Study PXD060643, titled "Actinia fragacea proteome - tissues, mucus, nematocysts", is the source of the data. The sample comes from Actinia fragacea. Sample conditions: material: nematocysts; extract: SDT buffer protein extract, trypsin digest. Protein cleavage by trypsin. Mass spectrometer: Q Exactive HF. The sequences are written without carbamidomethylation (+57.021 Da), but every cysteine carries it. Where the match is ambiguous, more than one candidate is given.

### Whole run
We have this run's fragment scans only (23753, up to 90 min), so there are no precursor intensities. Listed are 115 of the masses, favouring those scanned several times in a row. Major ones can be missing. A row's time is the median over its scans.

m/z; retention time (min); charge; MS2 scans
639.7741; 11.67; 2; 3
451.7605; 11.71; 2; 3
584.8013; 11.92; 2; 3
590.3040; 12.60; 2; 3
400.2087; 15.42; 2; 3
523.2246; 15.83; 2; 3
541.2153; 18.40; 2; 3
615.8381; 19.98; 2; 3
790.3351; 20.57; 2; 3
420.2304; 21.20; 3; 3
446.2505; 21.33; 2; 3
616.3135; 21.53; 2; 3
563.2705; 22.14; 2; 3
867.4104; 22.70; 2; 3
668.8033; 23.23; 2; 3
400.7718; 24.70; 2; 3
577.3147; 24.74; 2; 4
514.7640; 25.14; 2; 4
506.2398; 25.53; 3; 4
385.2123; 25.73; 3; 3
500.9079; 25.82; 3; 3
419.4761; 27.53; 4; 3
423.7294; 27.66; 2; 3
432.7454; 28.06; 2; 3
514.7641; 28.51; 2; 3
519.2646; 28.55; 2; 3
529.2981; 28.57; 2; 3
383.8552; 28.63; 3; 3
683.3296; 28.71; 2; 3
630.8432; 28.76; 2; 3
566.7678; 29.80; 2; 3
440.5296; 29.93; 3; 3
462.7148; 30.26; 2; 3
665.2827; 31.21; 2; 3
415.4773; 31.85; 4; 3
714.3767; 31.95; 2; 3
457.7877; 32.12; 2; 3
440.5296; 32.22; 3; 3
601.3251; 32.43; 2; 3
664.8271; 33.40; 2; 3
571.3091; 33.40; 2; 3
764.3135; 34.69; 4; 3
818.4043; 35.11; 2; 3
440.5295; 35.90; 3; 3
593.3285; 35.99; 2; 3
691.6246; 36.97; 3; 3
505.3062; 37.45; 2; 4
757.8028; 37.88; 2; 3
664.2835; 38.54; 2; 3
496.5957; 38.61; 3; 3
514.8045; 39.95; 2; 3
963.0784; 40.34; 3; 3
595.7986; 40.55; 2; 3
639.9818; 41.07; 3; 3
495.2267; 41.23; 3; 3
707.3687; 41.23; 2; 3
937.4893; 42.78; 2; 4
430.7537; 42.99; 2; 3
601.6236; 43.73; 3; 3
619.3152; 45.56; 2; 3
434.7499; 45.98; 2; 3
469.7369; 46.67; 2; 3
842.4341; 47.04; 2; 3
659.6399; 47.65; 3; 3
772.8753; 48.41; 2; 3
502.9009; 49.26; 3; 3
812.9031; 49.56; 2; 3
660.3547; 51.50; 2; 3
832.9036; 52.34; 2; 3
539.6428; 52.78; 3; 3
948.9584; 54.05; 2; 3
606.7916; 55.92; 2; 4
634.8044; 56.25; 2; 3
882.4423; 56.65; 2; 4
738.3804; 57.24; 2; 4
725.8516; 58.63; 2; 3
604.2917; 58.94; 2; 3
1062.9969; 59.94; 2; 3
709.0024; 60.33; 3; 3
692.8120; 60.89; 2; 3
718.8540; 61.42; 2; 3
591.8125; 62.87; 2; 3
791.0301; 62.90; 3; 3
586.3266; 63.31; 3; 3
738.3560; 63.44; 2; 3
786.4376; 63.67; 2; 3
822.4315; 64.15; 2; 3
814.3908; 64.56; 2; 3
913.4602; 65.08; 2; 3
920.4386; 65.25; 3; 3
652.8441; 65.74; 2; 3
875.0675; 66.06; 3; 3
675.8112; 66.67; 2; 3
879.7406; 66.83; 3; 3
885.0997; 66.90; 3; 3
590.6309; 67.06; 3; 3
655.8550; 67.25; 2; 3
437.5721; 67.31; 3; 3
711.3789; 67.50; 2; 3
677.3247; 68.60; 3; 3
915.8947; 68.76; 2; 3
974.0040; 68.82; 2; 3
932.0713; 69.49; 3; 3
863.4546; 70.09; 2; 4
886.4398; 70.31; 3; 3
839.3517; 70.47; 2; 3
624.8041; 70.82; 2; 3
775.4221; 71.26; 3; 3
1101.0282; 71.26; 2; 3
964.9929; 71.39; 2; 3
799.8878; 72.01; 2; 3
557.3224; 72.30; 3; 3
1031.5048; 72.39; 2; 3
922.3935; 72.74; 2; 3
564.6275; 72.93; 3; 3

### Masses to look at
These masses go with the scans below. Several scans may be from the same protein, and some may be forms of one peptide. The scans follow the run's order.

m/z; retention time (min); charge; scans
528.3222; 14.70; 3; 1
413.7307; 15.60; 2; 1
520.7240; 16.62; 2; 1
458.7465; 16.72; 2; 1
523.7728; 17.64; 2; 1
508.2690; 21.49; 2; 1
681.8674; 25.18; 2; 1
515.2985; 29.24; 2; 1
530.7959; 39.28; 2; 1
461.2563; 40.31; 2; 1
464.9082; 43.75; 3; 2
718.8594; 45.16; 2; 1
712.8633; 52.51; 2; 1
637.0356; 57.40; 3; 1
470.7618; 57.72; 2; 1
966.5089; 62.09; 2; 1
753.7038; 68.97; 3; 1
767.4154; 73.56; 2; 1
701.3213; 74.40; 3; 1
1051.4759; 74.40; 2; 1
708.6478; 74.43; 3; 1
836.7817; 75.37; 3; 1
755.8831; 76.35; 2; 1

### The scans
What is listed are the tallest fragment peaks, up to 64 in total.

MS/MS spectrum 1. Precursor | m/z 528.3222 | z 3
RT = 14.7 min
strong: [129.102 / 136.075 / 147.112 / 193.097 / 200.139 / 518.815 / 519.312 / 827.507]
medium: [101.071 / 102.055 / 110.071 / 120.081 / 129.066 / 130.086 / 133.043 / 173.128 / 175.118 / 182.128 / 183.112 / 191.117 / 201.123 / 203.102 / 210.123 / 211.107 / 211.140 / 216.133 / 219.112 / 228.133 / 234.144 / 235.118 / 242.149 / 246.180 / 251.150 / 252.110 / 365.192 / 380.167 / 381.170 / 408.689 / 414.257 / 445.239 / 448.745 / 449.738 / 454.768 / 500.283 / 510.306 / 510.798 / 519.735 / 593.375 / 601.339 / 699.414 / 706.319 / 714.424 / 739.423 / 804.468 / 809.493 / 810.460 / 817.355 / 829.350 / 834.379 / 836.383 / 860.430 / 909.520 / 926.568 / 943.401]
Peaks accounted for: none made
Call: no reliable match

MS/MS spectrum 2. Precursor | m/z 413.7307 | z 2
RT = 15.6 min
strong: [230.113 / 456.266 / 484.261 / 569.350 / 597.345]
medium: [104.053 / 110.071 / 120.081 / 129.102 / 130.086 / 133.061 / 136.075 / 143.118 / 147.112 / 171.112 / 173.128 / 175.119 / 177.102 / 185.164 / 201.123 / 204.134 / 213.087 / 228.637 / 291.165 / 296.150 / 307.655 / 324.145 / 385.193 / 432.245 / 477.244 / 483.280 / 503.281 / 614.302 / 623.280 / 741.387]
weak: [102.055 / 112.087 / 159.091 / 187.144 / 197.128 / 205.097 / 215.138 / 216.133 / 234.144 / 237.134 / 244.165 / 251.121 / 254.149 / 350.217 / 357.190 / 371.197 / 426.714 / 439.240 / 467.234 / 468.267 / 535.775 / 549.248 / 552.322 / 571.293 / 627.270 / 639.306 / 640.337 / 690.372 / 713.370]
Peaks accounted for: 110.071 H immonium, 129.102 y1-H2O, 130.086 y1-NH3, 147.112 y1, 159.091 W immonium, 185.164 a2, 204.134 y2, 291.165 y3, 307.655 y5++, 350.217 b3, 357.190 y6++, 477.244 y4, 614.302 y5, 713.370 y6
Call: LVHWSGK
Reliability: almost certain, 99%
From: Uncharacterized protein LOC116302086 (LOC116302086, A0A6P8IJR2, Actinia tenebrosa)
Apparently also in the isolation window: VASLETHAPTSK, 3+, precursor 414.22. Ions: 171.112 b2, 234.144 y2, 432.245 y4, 503.281 y5, 640.337 y6, 741.387 y7

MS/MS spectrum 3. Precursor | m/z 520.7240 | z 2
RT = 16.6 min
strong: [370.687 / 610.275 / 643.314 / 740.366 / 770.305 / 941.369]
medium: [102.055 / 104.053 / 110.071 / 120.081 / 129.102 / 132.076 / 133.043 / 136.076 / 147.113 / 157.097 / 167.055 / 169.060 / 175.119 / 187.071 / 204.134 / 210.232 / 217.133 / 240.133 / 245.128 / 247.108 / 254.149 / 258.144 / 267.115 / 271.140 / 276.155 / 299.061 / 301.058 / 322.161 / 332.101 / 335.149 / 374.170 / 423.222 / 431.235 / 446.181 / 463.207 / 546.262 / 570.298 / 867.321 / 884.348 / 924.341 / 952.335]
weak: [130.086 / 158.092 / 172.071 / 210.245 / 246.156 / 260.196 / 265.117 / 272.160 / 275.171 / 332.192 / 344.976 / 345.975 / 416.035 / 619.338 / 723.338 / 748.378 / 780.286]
Peaks accounted for: 120.081 F immonium, 129.102 a2, 133.043 C(cam) immonium, 157.097 b2, 158.092 y1-NH3, 175.119 y1, 271.140 b3, 332.101 int GNC, 335.149 y2, 446.181 y3-NH3, 463.207 y3, 610.275 y4, 770.305 y5, 867.321 y6-NH3, 884.348 y6, 924.341 y7-NH3, 941.369 y7
Call: VGNCFQCR
Reliability: almost certain, 99%
From: Uncharacterized protein LOC116291892 isoform X2 (LOC116291892, A0A6P8HJE1, Actinia tenebrosa)

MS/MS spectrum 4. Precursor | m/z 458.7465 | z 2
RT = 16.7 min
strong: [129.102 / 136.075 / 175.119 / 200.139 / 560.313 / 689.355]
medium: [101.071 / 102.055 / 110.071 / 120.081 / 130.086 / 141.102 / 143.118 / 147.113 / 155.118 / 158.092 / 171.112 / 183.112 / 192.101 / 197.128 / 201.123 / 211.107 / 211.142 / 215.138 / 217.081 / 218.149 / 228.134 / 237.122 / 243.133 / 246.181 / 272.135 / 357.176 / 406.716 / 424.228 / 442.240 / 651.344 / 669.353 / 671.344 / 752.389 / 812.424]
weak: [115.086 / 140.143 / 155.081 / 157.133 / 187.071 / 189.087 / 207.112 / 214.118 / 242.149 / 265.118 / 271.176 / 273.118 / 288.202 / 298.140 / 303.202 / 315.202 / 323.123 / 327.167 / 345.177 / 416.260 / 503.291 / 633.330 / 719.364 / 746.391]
Peaks accounted for: 101.071 Q immonium, 102.055 E immonium, 158.092 y1-NH3, 175.119 y1, 187.071 int EG, 200.139 a2, 211.107 b2-NH3, 215.138 int LE-CO, 228.134 b2, 242.149 int QI, 243.133 int LE, 271.176 y2-NH3, 273.118 int GSQ, 288.202 y2, 357.176 b3, 416.260 y3, 503.291 y4, 560.313 y5, 671.344 y6-H2O, 689.355 y6
Call: NLEGSQIR
Reliability: almost certain, 99%
From: cGMP-dependent protein kinase (LOC116289897, A0A6P8H8D0, Actinia tenebrosa)

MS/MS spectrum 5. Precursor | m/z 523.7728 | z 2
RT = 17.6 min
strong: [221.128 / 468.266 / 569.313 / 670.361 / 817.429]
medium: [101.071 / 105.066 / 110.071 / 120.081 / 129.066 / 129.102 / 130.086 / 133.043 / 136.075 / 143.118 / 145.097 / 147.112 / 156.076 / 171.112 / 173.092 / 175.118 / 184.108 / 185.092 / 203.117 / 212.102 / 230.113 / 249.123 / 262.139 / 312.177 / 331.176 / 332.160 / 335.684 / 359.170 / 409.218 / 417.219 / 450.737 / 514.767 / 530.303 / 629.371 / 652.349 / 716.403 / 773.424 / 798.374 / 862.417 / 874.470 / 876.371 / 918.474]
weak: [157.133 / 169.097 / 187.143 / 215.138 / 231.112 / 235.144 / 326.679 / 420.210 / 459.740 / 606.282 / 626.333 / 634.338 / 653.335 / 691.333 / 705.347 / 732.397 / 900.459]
Peaks accounted for: 101.071 a2, 110.071 H immonium, 120.081 F immonium, 129.066 b2, 145.097 int AT-CO, 173.092 int AT, 175.118 y1, 212.102 b3-H2O, 221.128 int TF-CO, 230.113 b3, 231.112 int TF-H2O, 249.123 int TF, 312.177 y2, 326.679 y6-H2O++, 335.684 y6++, 359.170 b4-H2O, 409.218 y7++, 450.737 y8-H2O++, 459.740 y8++, 468.266 y4, 514.767 prec-H2O++, 569.313 y5, 652.349 y6-H2O, 653.335 y6-NH3, 670.361 y6, 817.429 y7, 900.459 y8-H2O, 918.474 y8
Call: GATFTTGVHR
Reliability: almost certain, 99%
From: Uncharacterized protein LOC116302086 (LOC116302086, A0A6P8IJR2, Actinia tenebrosa)

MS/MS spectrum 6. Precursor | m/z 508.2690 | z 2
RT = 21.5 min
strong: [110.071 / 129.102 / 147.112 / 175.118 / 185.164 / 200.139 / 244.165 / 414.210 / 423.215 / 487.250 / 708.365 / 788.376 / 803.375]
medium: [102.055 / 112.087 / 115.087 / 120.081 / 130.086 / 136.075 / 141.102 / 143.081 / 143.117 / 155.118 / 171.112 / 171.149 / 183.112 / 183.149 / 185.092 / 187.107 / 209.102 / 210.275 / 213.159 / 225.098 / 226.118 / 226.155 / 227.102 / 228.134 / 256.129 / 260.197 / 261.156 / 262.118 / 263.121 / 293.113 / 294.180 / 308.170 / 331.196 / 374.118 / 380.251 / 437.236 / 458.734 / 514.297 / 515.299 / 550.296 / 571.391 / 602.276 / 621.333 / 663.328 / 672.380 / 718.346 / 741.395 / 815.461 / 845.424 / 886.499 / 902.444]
Peaks accounted for: 102.055 E immonium, 129.102 y1-H2O, 130.086 y1-NH3, 147.112 y1, 185.164 a2, 213.159 b2, 226.155 y2-H2O, 244.165 y2, 331.196 y3, 803.375 y7, 902.444 y8
Call: LVDEEVSPK
Reliability: almost certain, 98%
From: Caldesmon-like isoform X1 (LOC116296751, A0A6P8I7L5, Actinia tenebrosa)

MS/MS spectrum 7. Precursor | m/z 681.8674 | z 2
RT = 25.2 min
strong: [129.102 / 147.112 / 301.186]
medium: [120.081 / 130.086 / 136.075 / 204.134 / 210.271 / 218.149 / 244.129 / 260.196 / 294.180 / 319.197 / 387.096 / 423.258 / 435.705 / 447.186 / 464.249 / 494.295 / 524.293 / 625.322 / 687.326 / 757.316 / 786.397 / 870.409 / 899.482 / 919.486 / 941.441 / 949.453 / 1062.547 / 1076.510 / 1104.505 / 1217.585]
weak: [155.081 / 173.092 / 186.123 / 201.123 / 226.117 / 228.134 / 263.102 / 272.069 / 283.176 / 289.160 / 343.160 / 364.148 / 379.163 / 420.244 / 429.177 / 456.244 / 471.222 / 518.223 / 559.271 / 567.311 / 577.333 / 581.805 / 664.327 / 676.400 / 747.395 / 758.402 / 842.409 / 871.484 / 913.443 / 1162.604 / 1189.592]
Peaks accounted for: 129.102 y1-H2O, 130.086 y1-NH3, 136.075 Y immonium, 147.112 y1, 155.081 int PG, 186.123 y2-H2O, 201.123 b2, 204.134 y2, 228.134 int QV, 244.129 int DK, 283.176 y3-H2O, 301.186 y3, 343.160 int DQV, 456.244 int DQVI, 464.249 y4, 524.293 y9++, 559.271 b5, 577.333 y5, 581.805 y10++, 625.322 y11++, 676.400 y6, 687.326 b6, 758.402 a7, 786.397 b7, 871.484 a8, 899.482 b8, 919.486 y8, 1062.547 b9, 1162.604 y10
Call: LSDKDQVIYPGK
Reliability: almost certain, 99%
From: Alanine--glyoxylate aminotransferase (LOC116301113, A0A6P8IH56, Actinia tenebrosa)

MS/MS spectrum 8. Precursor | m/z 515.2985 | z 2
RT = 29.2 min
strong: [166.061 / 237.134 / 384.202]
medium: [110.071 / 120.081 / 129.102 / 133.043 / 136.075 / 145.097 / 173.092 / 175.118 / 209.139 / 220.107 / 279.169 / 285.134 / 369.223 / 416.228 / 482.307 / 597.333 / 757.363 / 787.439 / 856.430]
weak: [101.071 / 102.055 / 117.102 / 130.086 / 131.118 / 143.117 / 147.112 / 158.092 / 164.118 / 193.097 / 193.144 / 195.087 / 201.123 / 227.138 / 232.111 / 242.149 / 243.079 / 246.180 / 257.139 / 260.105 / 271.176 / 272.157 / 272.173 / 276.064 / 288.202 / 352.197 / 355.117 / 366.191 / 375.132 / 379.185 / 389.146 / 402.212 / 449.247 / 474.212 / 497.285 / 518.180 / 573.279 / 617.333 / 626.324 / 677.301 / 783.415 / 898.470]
Peaks accounted for: 101.071 Q immonium, 158.092 y1-NH3, 175.118 y1, 242.149 b2, 257.139 y4-NH3++, 271.176 a3, 288.202 y2, 449.247 y8-H2O++, 617.333 y5, 787.439 y7, 898.470 y8-NH3
Call: IQGLSNQLR with an M+1 precursor
Reliability: about even, 55%
From: Uncharacterized protein LOC116291892 isoform X2 (LOC116291892, A0A6P8HJE1, Actinia tenebrosa), if the peptide is right

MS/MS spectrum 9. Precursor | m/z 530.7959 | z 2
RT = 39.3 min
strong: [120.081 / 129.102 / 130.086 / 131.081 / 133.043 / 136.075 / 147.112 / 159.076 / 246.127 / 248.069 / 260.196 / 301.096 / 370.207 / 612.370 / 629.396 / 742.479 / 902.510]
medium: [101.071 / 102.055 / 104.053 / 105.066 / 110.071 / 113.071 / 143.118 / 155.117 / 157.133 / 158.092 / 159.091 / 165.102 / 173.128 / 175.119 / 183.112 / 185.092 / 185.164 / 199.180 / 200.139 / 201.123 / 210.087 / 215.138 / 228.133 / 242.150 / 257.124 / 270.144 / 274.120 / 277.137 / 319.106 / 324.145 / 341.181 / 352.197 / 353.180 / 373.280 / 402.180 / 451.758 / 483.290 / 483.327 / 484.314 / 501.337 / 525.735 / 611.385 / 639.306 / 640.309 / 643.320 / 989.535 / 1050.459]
Peaks accounted for: 101.071 Q immonium, 129.102 y1-H2O, 130.086 y1-NH3, 131.081 a2, 133.043 C(cam) immonium, 147.112 y1, 159.076 b2, 242.150 int IQ, 246.127 int CI-CO, 248.069 int SC, 257.124 int QQ, 260.196 y2, 274.120 int CI, 301.096 b3-H2O, 319.106 b3, 370.207 int IQQ, 373.280 y3, 402.180 int CIQ, 451.758 y7++, 483.290 int IQQL, 483.327 y4-H2O, 484.314 y4-NH3, 501.337 y4, 612.370 y5-NH3, 629.396 y5, 742.479 y6, 902.510 y7, 989.535 y8
Call: ASCIQQLIK
Reliability: almost certain, 99%
From: AP-3 complex subunit delta (LOC116301682, A0A6P8IID1, Actinia tenebrosa)

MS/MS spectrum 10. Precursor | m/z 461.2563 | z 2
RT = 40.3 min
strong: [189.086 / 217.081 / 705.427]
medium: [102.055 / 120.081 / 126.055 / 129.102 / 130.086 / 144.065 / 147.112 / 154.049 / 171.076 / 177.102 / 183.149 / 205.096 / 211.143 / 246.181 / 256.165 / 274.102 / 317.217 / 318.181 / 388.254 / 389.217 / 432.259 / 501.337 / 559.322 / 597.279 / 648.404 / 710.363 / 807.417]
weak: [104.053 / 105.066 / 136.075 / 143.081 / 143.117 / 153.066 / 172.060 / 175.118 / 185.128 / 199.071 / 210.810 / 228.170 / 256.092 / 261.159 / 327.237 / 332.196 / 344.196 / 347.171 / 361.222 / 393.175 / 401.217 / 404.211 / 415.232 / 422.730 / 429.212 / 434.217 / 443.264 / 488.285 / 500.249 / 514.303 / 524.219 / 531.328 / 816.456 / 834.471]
Peaks accounted for: 102.055 E immonium, 120.081 F immonium, 129.102 y1-H2O, 130.086 y1-NH3, 143.081 int AA, 147.112 y1, 177.102 int GF-CO, 185.128 int LA, 189.086 a2, 199.071 b2-H2O, 205.096 int GF, 217.081 b2, 228.170 y2-H2O, 246.181 y2, 256.092 b3-H2O, 256.165 int LAA, 261.159 int FL, 274.102 b3, 317.217 y3, 318.181 int GFL, 332.196 int FLA, 388.254 y4, 389.217 int GFLA, 501.337 y5, 648.404 y6, 705.427 y7, 816.456 y8-H2O, 834.471 y8
Call: SEGFLAAVK
Reliability: almost certain, 99%
From: Uncharacterized protein LOC116302086 (LOC116302086, A0A6P8IJR2, Actinia tenebrosa)

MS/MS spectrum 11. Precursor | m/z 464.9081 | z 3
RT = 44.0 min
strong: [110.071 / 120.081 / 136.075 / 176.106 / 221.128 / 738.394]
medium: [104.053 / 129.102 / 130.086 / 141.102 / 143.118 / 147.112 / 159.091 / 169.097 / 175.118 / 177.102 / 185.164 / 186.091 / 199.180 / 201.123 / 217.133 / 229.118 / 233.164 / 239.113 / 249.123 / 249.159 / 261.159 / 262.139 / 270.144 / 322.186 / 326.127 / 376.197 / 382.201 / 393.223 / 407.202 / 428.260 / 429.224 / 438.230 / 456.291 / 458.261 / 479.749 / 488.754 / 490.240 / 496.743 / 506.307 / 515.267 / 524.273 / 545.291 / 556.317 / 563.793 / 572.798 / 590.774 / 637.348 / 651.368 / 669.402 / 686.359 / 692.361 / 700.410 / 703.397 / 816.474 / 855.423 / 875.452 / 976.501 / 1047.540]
Peaks accounted for: 104.053 M immonium, 110.071 H immonium, 120.081 F immonium, 141.102 int PA-CO, 169.097 int PA, 175.118 y1, 221.128 a2, 239.113 int TH, 249.123 b2, 270.144 int TPA, 322.186 y2, 376.197 y3-NH3, 382.201 y10+++, 393.223 y3, 407.202 int PATH, 429.224 y7-H2O++, 438.230 y7++, 479.749 y8-H2O++, 488.754 y8++, 506.307 y4, 515.267 y9-H2O++, 524.273 y9++, 563.793 y10-H2O++, 572.798 y10++, 637.348 y5, 738.394 y6, 875.452 y7, 976.501 y8, 1047.540 y9
Call: FTPATHTMLAFR
Reliability: almost certain, 99%
From: Alanine--glyoxylate aminotransferase (LOC116301113, A0A6P8IH56, Actinia tenebrosa)

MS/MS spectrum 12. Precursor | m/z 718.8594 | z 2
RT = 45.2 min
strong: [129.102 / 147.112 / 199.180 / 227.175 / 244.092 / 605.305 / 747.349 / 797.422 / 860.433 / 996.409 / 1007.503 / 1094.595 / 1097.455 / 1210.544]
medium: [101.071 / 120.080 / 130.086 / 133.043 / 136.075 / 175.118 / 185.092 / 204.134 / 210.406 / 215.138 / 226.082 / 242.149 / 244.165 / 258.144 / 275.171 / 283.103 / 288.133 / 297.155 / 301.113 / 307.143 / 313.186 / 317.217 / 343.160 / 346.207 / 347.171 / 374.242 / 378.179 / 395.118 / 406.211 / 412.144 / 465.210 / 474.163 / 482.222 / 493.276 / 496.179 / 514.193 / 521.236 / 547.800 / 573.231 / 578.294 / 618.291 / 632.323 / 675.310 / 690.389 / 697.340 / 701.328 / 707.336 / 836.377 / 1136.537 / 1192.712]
Peaks accounted for: 129.102 y1-H2O, 130.086 y1-NH3, 133.043 C(cam) immonium, 147.112 y1, 199.180 a2, 227.175 b2, 307.143 y2, 378.179 y3, 465.210 y4, 578.294 y5, 707.336 y6, 836.377 y7, 996.409 y8, 1097.455 y9, 1210.544 y10
Call: IILTCEELSACK
Reliability: almost certain, 99%
From: Copine-8-like isoform X1 (LOC116301423, A0A6P8IHQ0, Actinia tenebrosa)
Apparently also in the isolation window: EGNEFIDGEELGK, 2+, precursor 718.83. Ions: 204.134 y2, 301.113 b3, 317.217 y3, 632.323 y6, 747.349 y7, 860.433 y8, 1007.503 y9, 1136.537 y10

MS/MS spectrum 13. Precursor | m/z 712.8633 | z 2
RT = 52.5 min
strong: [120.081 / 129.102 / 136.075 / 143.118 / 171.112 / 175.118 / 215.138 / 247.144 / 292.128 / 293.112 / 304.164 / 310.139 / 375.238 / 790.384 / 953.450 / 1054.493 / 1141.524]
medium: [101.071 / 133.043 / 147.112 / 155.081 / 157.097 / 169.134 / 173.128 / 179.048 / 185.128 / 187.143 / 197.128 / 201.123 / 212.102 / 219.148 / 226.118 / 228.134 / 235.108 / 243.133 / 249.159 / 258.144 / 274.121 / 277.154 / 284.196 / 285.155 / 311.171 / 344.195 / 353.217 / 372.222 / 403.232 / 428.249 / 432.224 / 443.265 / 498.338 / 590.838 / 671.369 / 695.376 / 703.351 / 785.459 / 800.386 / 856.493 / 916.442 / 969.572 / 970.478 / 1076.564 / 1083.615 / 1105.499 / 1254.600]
Peaks accounted for: 136.075 Y immonium, 143.118 a2, 171.112 b2, 175.118 y1, 284.196 b3, 304.164 y2, 353.217 b4-H2O, 403.232 y3, 703.351 y5, 790.384 y6, 953.450 y7, 1054.493 y8, 1141.524 y9, 1254.600 y10
Call: VALSTYSWNVER
Reliability: almost certain, 99%
From: E2 ubiquitin-conjugating enzyme (LOC116307418, A0A6P8J6M2, Actinia tenebrosa)

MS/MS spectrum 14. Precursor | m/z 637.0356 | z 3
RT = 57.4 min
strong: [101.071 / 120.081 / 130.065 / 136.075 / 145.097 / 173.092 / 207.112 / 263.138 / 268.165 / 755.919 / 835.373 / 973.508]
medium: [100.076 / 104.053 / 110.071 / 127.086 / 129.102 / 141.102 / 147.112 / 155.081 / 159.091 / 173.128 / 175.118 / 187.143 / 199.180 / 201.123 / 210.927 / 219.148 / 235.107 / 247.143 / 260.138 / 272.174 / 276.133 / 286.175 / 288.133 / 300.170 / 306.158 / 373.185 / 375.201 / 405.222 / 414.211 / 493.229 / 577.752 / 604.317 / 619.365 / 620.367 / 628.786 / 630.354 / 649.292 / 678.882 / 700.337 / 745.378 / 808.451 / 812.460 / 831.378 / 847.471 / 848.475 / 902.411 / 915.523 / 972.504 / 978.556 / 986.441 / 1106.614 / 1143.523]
Peaks accounted for: 101.071 Q immonium, 110.071 H immonium, 129.102 y1-H2O, 136.075 Y immonium, 145.097 a2, 147.112 y1, 155.081 b2-H2O, 173.092 b2, 201.123 y2-NH3, 268.165 b3-H2O, 286.175 b3, 405.222 int LPGH, 604.317 int PGHIQA, 678.882 y12++, 755.919 y14++, 808.451 y7, 812.460 y15++, 978.556 y9, 1106.614 y10
Call: ATLLPGHIQAVYVQSIAK
Reliability: highly likely, 90%
From: AP-3 complex subunit delta (LOC116301682, A0A6P8IID1, Actinia tenebrosa)

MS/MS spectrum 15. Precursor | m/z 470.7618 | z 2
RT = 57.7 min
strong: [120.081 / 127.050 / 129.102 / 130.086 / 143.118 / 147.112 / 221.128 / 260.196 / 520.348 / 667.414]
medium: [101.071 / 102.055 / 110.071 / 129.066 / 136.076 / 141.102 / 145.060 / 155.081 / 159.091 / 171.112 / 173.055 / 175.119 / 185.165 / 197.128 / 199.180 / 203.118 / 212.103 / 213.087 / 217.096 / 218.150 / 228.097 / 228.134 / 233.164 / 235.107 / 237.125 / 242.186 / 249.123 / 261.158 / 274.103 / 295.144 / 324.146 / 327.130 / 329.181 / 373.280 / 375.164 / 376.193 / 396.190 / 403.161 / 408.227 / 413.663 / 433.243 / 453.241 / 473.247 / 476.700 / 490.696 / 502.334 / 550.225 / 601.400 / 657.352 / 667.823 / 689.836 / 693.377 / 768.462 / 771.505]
Peaks accounted for: 120.081 F immonium, 129.102 y1-H2O, 130.086 y1-NH3, 145.060 a2, 147.112 y1, 173.055 b2, 221.128 int TF-CO, 233.164 int FI-CO, 242.186 y2-H2O, 249.123 int TF, 260.196 y2, 261.158 int FI, 274.103 b3, 295.144 int FF, 373.280 y3, 396.190 int TFF, 403.161 b4-H2O, 408.227 int FFI, 433.243 y7-H2O++, 502.334 y4-H2O, 520.348 y4, 550.225 b5-H2O, 667.414 y5, 768.462 y6
Call: GDTFFIIK
Reliability: almost certain, 99%
From: cGMP-dependent protein kinase (LOC116289897, A0A6P8H8D0, Actinia tenebrosa)

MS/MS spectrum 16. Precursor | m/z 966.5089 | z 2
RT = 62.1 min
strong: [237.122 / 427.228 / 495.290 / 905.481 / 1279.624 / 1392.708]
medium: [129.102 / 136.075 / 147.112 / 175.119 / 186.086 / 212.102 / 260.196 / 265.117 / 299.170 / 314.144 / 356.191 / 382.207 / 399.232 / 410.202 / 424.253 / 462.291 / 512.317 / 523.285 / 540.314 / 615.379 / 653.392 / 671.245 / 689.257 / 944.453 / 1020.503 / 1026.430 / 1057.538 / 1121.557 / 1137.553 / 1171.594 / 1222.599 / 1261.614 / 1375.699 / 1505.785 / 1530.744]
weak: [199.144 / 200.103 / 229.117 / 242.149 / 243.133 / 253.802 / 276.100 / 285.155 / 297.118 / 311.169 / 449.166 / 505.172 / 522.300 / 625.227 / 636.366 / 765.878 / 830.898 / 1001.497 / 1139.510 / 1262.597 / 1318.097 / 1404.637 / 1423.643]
Peaks accounted for: 136.075 Y immonium, 175.119 y1, 186.086 int NA, 212.102 int PN, 237.122 int TY-CO, 242.149 b3, 265.117 int TY, 285.155 int GLN, 299.170 int LNA, 356.191 b4, 399.232 a5, 410.202 b5-NH3, 427.228 b5, 512.317 a6, 522.300 y4, 523.285 b6-NH3, 540.314 b6, 636.366 b7-NH3, 653.392 b7, 905.481 y8, 1020.503 y9, 1121.557 y10, 1222.599 y11, 1261.614 y12-H2O, 1262.597 y12-NH3, 1279.624 y12, 1392.708 y13, 1505.785 y14
Call: AGLNAIIGTTDPNATYIAR
Reliability: almost certain, 99%
From: Uncharacterized protein LOC116302014 (LOC116302014, A0A6P8IJH7, Actinia tenebrosa)

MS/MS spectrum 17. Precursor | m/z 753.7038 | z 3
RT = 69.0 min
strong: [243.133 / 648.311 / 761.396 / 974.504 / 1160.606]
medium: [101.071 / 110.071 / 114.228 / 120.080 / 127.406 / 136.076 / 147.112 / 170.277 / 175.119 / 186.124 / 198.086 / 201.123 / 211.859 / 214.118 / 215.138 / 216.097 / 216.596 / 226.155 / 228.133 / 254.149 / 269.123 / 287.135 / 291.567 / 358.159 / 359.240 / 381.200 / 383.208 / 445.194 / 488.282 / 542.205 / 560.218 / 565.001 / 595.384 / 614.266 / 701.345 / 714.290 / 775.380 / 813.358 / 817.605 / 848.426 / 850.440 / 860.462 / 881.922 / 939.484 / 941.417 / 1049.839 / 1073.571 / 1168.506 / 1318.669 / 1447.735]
Peaks accounted for: 101.071 Q immonium, 175.119 y1, 186.124 int VN-CO, 198.086 int QS-H2O, 214.118 int VN, 215.138 a2, 216.097 int QS, 228.133 int VQ, 243.133 b2, 254.149 int PGV, 269.123 int QSA-H2O, 287.135 int QSA, 358.159 b3, 359.240 y3, 381.200 y6++, 445.194 b4, 488.282 y4, 542.205 b5-H2O, 560.218 b5, 648.311 y5, 714.290 b7, 761.396 y6, 813.358 b8, 850.440 y16++, 860.462 y7, 941.417 b9, 974.504 y8, 1073.571 y9, 1160.606 y10, 1168.506 b12-H2O, 1318.669 y12
Call: LEDSDPGVQSASVNVICELAR
Reliability: almost certain, 99%
From: AP-3 complex subunit delta (LOC116301682, A0A6P8IID1, Actinia tenebrosa)

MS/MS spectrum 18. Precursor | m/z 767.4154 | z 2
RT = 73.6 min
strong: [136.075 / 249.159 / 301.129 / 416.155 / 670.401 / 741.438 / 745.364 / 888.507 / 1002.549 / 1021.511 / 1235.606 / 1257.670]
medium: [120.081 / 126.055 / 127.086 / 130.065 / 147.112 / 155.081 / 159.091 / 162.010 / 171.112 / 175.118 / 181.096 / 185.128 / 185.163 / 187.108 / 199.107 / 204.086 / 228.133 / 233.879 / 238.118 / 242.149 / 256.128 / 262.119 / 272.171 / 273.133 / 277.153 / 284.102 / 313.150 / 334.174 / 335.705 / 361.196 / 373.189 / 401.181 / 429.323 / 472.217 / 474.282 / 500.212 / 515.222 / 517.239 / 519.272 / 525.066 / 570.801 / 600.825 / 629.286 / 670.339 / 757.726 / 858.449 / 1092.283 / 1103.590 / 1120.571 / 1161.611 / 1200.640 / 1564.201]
Peaks accounted for: 120.081 F immonium, 127.086 int GP-CO, 136.075 Y immonium, 155.081 int GP, 159.091 W immonium, 171.112 int PT-CO, 175.118 y1, 181.096 int PT-H2O, 199.107 int PT, 238.118 int GPT-H2O, 249.159 a2, 256.128 int GPT, 262.119 int NF, 277.153 b2, 313.150 int PTN, 334.174 b3, 361.196 y2, 474.282 y3, 600.825 y10++, 629.286 b6-NH3, 670.401 y5, 741.438 y6, 888.507 y7, 1002.549 y8, 1103.590 y9, 1200.640 y10, 1257.670 y11
Call: LYGPTNFAPVIWR
Reliability: almost certain, 99%
From: Copine-8-like isoform X1 (LOC116301423, A0A6P8IHQ0, Actinia tenebrosa)
Apparently also in the isolation window: NWDVYLPELACR, 2+, precursor 768.37. Ions: 301.129 b2, 416.155 b3, 515.222 b4, 519.272 y4, 745.364 y6, 858.449 y7, 1021.511 y8, 1120.571 y9, 1235.606 y10

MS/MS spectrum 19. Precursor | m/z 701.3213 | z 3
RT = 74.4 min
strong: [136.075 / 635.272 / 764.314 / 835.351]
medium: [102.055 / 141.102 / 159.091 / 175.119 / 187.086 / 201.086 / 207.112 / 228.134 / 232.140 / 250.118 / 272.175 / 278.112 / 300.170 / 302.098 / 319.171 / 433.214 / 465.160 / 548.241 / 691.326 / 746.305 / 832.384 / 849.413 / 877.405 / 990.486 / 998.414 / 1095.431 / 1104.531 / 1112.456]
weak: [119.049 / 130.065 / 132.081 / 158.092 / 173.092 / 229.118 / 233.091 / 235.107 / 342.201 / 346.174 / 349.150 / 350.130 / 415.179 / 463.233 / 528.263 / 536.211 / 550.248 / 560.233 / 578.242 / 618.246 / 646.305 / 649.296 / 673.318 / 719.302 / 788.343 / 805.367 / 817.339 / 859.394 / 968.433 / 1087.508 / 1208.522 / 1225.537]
Peaks accounted for: 102.055 E immonium, 136.075 Y immonium, 158.092 y1-NH3, 159.091 W immonium, 173.092 int AE-CO, 175.119 y1, 201.086 int AE, 207.112 int YA-CO, 228.134 int LN, 229.118 int DL, 232.140 y2, 235.107 int YA, 250.118 int NY-CO, 272.175 a2, 278.112 int NY, 300.170 b2, 302.098 int GED, 319.171 y3, 342.201 int DLL, 349.150 int NYA, 350.130 int YGE, 415.179 int GEDL, 433.214 y4, 463.233 b3, 465.160 int YGED, 536.211 int WYGE, 548.241 y5, 618.246 y6-NH3, 635.272 y6, 649.296 b5, 746.305 b6-H2O, 817.339 y8-H2O, 835.351 y8, 849.413 a7, 859.394 b7-H2O, 877.405 b7, 990.486 b8, 998.414 y9, 1087.508 b9-NH3, 1095.431 y10-NH3, 1104.531 b9, 1112.456 y10, 1208.522 y11-NH3, 1225.537 y11
Call: LWYGEDLLNYAESDNSGR
Reliability: almost certain, 99%
From: a variant or close relative of Uncharacterized protein LOC116302086 (LOC116302086, A0A6P8IJR2, Actinia tenebrosa)

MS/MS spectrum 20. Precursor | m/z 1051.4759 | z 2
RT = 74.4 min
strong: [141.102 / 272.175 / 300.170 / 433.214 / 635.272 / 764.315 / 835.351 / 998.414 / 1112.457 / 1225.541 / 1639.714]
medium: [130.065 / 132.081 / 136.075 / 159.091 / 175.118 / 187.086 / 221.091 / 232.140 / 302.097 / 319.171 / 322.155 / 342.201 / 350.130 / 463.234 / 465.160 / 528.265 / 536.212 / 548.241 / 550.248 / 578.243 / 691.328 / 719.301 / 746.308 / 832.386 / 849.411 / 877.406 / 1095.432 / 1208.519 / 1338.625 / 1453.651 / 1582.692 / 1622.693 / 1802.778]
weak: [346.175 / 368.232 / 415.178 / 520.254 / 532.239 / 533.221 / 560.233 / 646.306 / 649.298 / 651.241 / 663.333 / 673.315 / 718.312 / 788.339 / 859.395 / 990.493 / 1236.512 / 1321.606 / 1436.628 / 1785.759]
The same neutral mass as scan 19, in a different charge state and at about the same time. The peaks in common include scan 19's y3, y4, y5, y6, y8, y9, y10 and y11.
Peaks accounted for: 136.075 Y immonium, 159.091 W immonium, 175.118 y1, 221.091 int YG, 232.140 y2, 272.175 a2, 300.170 b2, 302.097 int GED, 319.171 y3, 342.201 int DLL, 415.178 int GEDL, 433.214 y4, 463.234 b3, 465.160 int YGED, 520.254 b4, 536.212 int WYGE, 548.241 y5, 635.272 y6, 649.298 b5, 746.308 b6-H2O, 764.315 b6, 835.351 y8, 849.411 a7, 859.395 b7-H2O, 877.406 b7, 990.493 b8, 998.414 y9, 1095.432 y10-NH3, 1112.457 y10, 1208.519 y11-NH3, 1225.541 y11, 1321.606 b11-NH3, 1338.625 b11, 1436.628 y13-NH3, 1453.651 y13, 1582.692 y14, 1622.693 y15-NH3, 1639.714 y15, 1785.759 y16-NH3, 1802.778 y16
Call: LWYGEDLLNYAESDNSGR
Reliability: almost certain, 99%
From: a variant or close relative of Uncharacterized protein LOC116302086 (LOC116302086, A0A6P8IJR2, Actinia tenebrosa)

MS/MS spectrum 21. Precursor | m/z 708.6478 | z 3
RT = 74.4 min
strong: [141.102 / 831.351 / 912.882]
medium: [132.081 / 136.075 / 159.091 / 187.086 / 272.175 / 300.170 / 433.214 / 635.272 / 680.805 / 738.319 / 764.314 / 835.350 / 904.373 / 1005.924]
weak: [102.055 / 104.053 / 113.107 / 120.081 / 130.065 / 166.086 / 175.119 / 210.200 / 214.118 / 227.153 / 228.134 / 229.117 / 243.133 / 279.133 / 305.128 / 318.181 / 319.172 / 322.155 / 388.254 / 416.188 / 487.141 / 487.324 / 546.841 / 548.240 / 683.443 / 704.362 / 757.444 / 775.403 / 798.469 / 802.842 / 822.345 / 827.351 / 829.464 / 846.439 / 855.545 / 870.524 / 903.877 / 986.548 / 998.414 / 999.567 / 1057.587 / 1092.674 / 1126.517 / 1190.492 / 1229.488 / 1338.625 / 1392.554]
Compared with scan 19, this peptide measures about 21.98 Da heavier. The peaks in common include that scan's b2, y1, y3, y4, y5, y6, y8 and y9. Shifted by that mass: scan 19's b9 to 1126.517.
Peaks accounted for: 102.055 E immonium, 136.075 Y immonium, 159.091 W immonium, 175.119 y1, 228.134 int LN, 272.175 a2, 300.170 b2, 319.172 y3, 416.188 y4-NH3, 433.214 y4, 487.141 int YGED(+21.98), 548.240 y5, 635.272 y6, 738.319 y13++, 764.314 y7, 802.842 y14++, 822.345 y15-H2O++, 831.351 y15++, 835.350 y8, 903.877 y16-H2O++, 904.373 y16-NH3++, 912.882 y16++, 998.414 y9, 1005.924 y17++, 1126.517 b9, 1338.625 y12
Call: LWYGEDLLNYAESDNSGR and a sodium ion in place of a proton (+21.982 Da), position not fixed by the fragments
Reliability: highly likely, 90%
From: a variant or close relative of Uncharacterized protein LOC116302086 (LOC116302086, A0A6P8IJR2, Actinia tenebrosa)

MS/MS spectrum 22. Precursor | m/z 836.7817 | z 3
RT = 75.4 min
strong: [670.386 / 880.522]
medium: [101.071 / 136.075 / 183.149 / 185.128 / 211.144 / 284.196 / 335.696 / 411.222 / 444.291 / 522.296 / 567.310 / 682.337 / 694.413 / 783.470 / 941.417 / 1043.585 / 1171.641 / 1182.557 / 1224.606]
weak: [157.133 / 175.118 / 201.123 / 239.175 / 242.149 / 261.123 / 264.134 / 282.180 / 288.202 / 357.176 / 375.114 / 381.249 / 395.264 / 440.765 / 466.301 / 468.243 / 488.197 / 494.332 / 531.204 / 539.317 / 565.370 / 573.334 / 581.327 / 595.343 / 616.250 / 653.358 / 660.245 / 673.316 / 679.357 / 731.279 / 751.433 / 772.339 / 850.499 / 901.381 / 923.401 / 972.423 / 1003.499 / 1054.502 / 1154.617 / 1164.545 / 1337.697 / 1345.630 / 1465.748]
Peaks accounted for: 101.071 Q immonium, 136.075 Y immonium, 157.133 a2, 175.118 y1, 183.149 int PL-CO, 185.128 b2, 211.144 int PL, 242.149 int LQ, 261.123 int YP, 282.180 int PLA, 284.196 b3, 288.202 y2, 335.696 y6++, 357.176 int DLQ, 375.114 int DGSD, 381.249 b4, 411.222 int PLAE, 440.765 y8++, 444.291 y4, 468.243 int PLAEG, 494.332 b5, 522.296 y9++, 565.370 b6, 567.310 int PLAEGV, 573.334 y5, 653.358 y6-NH3, 670.386 y6, 694.413 b7, 751.433 b8, 783.470 y7, 850.499 b9, 880.522 y8, 1043.585 y9, 1154.617 y10-NH3, 1171.641 y10, 1224.606 b13, 1337.697 b14, 1465.748 b15
Call: IAVPLAEGVDGSDLQYPIPEGVLR
Reliability: almost certain, 99%
From: Extended synaptotagmin-2-like (LOC116300826, A0A6P8IFY4, Actinia tenebrosa)

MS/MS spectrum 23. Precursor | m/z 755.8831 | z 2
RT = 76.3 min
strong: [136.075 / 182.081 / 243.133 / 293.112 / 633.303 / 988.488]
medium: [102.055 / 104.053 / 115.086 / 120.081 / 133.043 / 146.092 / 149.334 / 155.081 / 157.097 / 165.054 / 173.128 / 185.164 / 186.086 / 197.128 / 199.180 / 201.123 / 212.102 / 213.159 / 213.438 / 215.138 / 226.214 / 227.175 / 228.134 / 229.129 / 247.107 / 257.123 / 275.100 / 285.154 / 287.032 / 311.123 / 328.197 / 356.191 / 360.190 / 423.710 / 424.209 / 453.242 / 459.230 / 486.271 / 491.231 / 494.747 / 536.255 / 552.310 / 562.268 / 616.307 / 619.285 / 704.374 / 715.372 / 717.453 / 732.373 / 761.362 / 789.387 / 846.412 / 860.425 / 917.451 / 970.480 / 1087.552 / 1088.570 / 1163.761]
Peaks accounted for: none made
Call: unassigned

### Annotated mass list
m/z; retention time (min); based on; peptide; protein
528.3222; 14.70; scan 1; unlabelled; -
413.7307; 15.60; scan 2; LVHWSGK; Uncharacterized protein LOC116302086 (A0A6P8IJR2)
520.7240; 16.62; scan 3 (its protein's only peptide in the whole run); VGNCFQCR; Uncharacterized protein LOC116291892 isoform X2 (A0A6P8HJE1) (rests on one peptide)
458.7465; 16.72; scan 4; NLEGSQIR; cGMP-dependent protein kinase (A0A6P8H8D0)
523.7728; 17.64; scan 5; GATFTTGVHR; Uncharacterized protein LOC116302086 (A0A6P8IJR2)
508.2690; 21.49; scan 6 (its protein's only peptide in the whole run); LVDEEVSPK; Caldesmon-like isoform X1 (A0A6P8I7L5) (rests on one peptide)
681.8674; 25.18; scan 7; LSDKDQVIYPGK; Alanine--glyoxylate aminotransferase (A0A6P8IH56)
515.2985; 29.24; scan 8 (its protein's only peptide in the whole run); IQGLSNQLR with an M+1 precursor (uncertain); Uncharacterized protein LOC116291892 isoform X2 (A0A6P8HJE1), if the peptide is right (rests on one peptide)
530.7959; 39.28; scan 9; ASCIQQLIK; AP-3 complex subunit delta (A0A6P8IID1)
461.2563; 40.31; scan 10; SEGFLAAVK; Uncharacterized protein LOC116302086 (A0A6P8IJR2)
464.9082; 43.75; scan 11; FTPATHTMLAFR; Alanine--glyoxylate aminotransferase (A0A6P8IH56)
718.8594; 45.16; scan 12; IILTCEELSACK; Copine-8-like isoform X1 (A0A6P8IHQ0)
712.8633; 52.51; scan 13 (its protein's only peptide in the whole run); VALSTYSWNVER; E2 ubiquitin-conjugating enzyme (A0A6P8J6M2) (rests on one peptide)
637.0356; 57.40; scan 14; ATLLPGHIQAVYVQSIAK; AP-3 complex subunit delta (A0A6P8IID1)
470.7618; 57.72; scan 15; GDTFFIIK; cGMP-dependent protein kinase (A0A6P8H8D0)
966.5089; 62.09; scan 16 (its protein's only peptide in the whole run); AGLNAIIGTTDPNATYIAR; Uncharacterized protein LOC116302014 (A0A6P8IJH7) (rests on one peptide)
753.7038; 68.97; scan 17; LEDSDPGVQSASVNVICELAR; AP-3 complex subunit delta (A0A6P8IID1)
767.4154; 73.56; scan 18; LYGPTNFAPVIWR; Copine-8-like isoform X1 (A0A6P8IHQ0)
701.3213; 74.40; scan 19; LWYGEDLLNYAESDNSGR; a variant or close relative of Uncharacterized protein LOC116302086 (A0A6P8IJR2)
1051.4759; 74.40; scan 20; LWYGEDLLNYAESDNSGR; a variant or close relative of Uncharacterized protein LOC116302086 (A0A6P8IJR2)
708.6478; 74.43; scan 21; LWYGEDLLNYAESDNSGR + a sodium ion in place of a proton (+21.982 Da) (site open); a variant or close relative of Uncharacterized protein LOC116302086 (A0A6P8IJR2)
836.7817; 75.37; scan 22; IAVPLAEGVDGSDLQYPIPEGVLR; Extended synaptotagmin-2-like (A0A6P8IFY4)
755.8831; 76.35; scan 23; unlabelled; -

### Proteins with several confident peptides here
- Scans 2, 5, 10, 19, 20 and 21: 4 peptides of Uncharacterized protein LOC116302086 (LOC116302086, A0A6P8IJR2, Actinia tenebrosa) or of its close relatives.
- Scans 4 and 15: 2 peptides of cGMP-dependent protein kinase (LOC116289897, A0A6P8H8D0, Actinia tenebrosa). These scans cover residues 147-154 and 296-303 of its 717 residues.
- Scans 7 and 11: 2 peptides of Alanine--glyoxylate aminotransferase (LOC116301113, A0A6P8IH56, Actinia tenebrosa). These scans cover residues 290-301 and 369-380 of its 422 residues.
- Scans 9, 14 and 17: 3 peptides of AP-3 complex subunit delta (LOC116301682, A0A6P8IID1, Actinia tenebrosa). These scans cover residues 180-200, 492-509 and 553-561 of its 1244 residues.
- Scans 12 and 18: 2 peptides of Copine-8-like isoform X1 (LOC116301423, A0A6P8IHQ0, Actinia tenebrosa). These scans cover residues 158-169 and 419-431 of its 622 residues.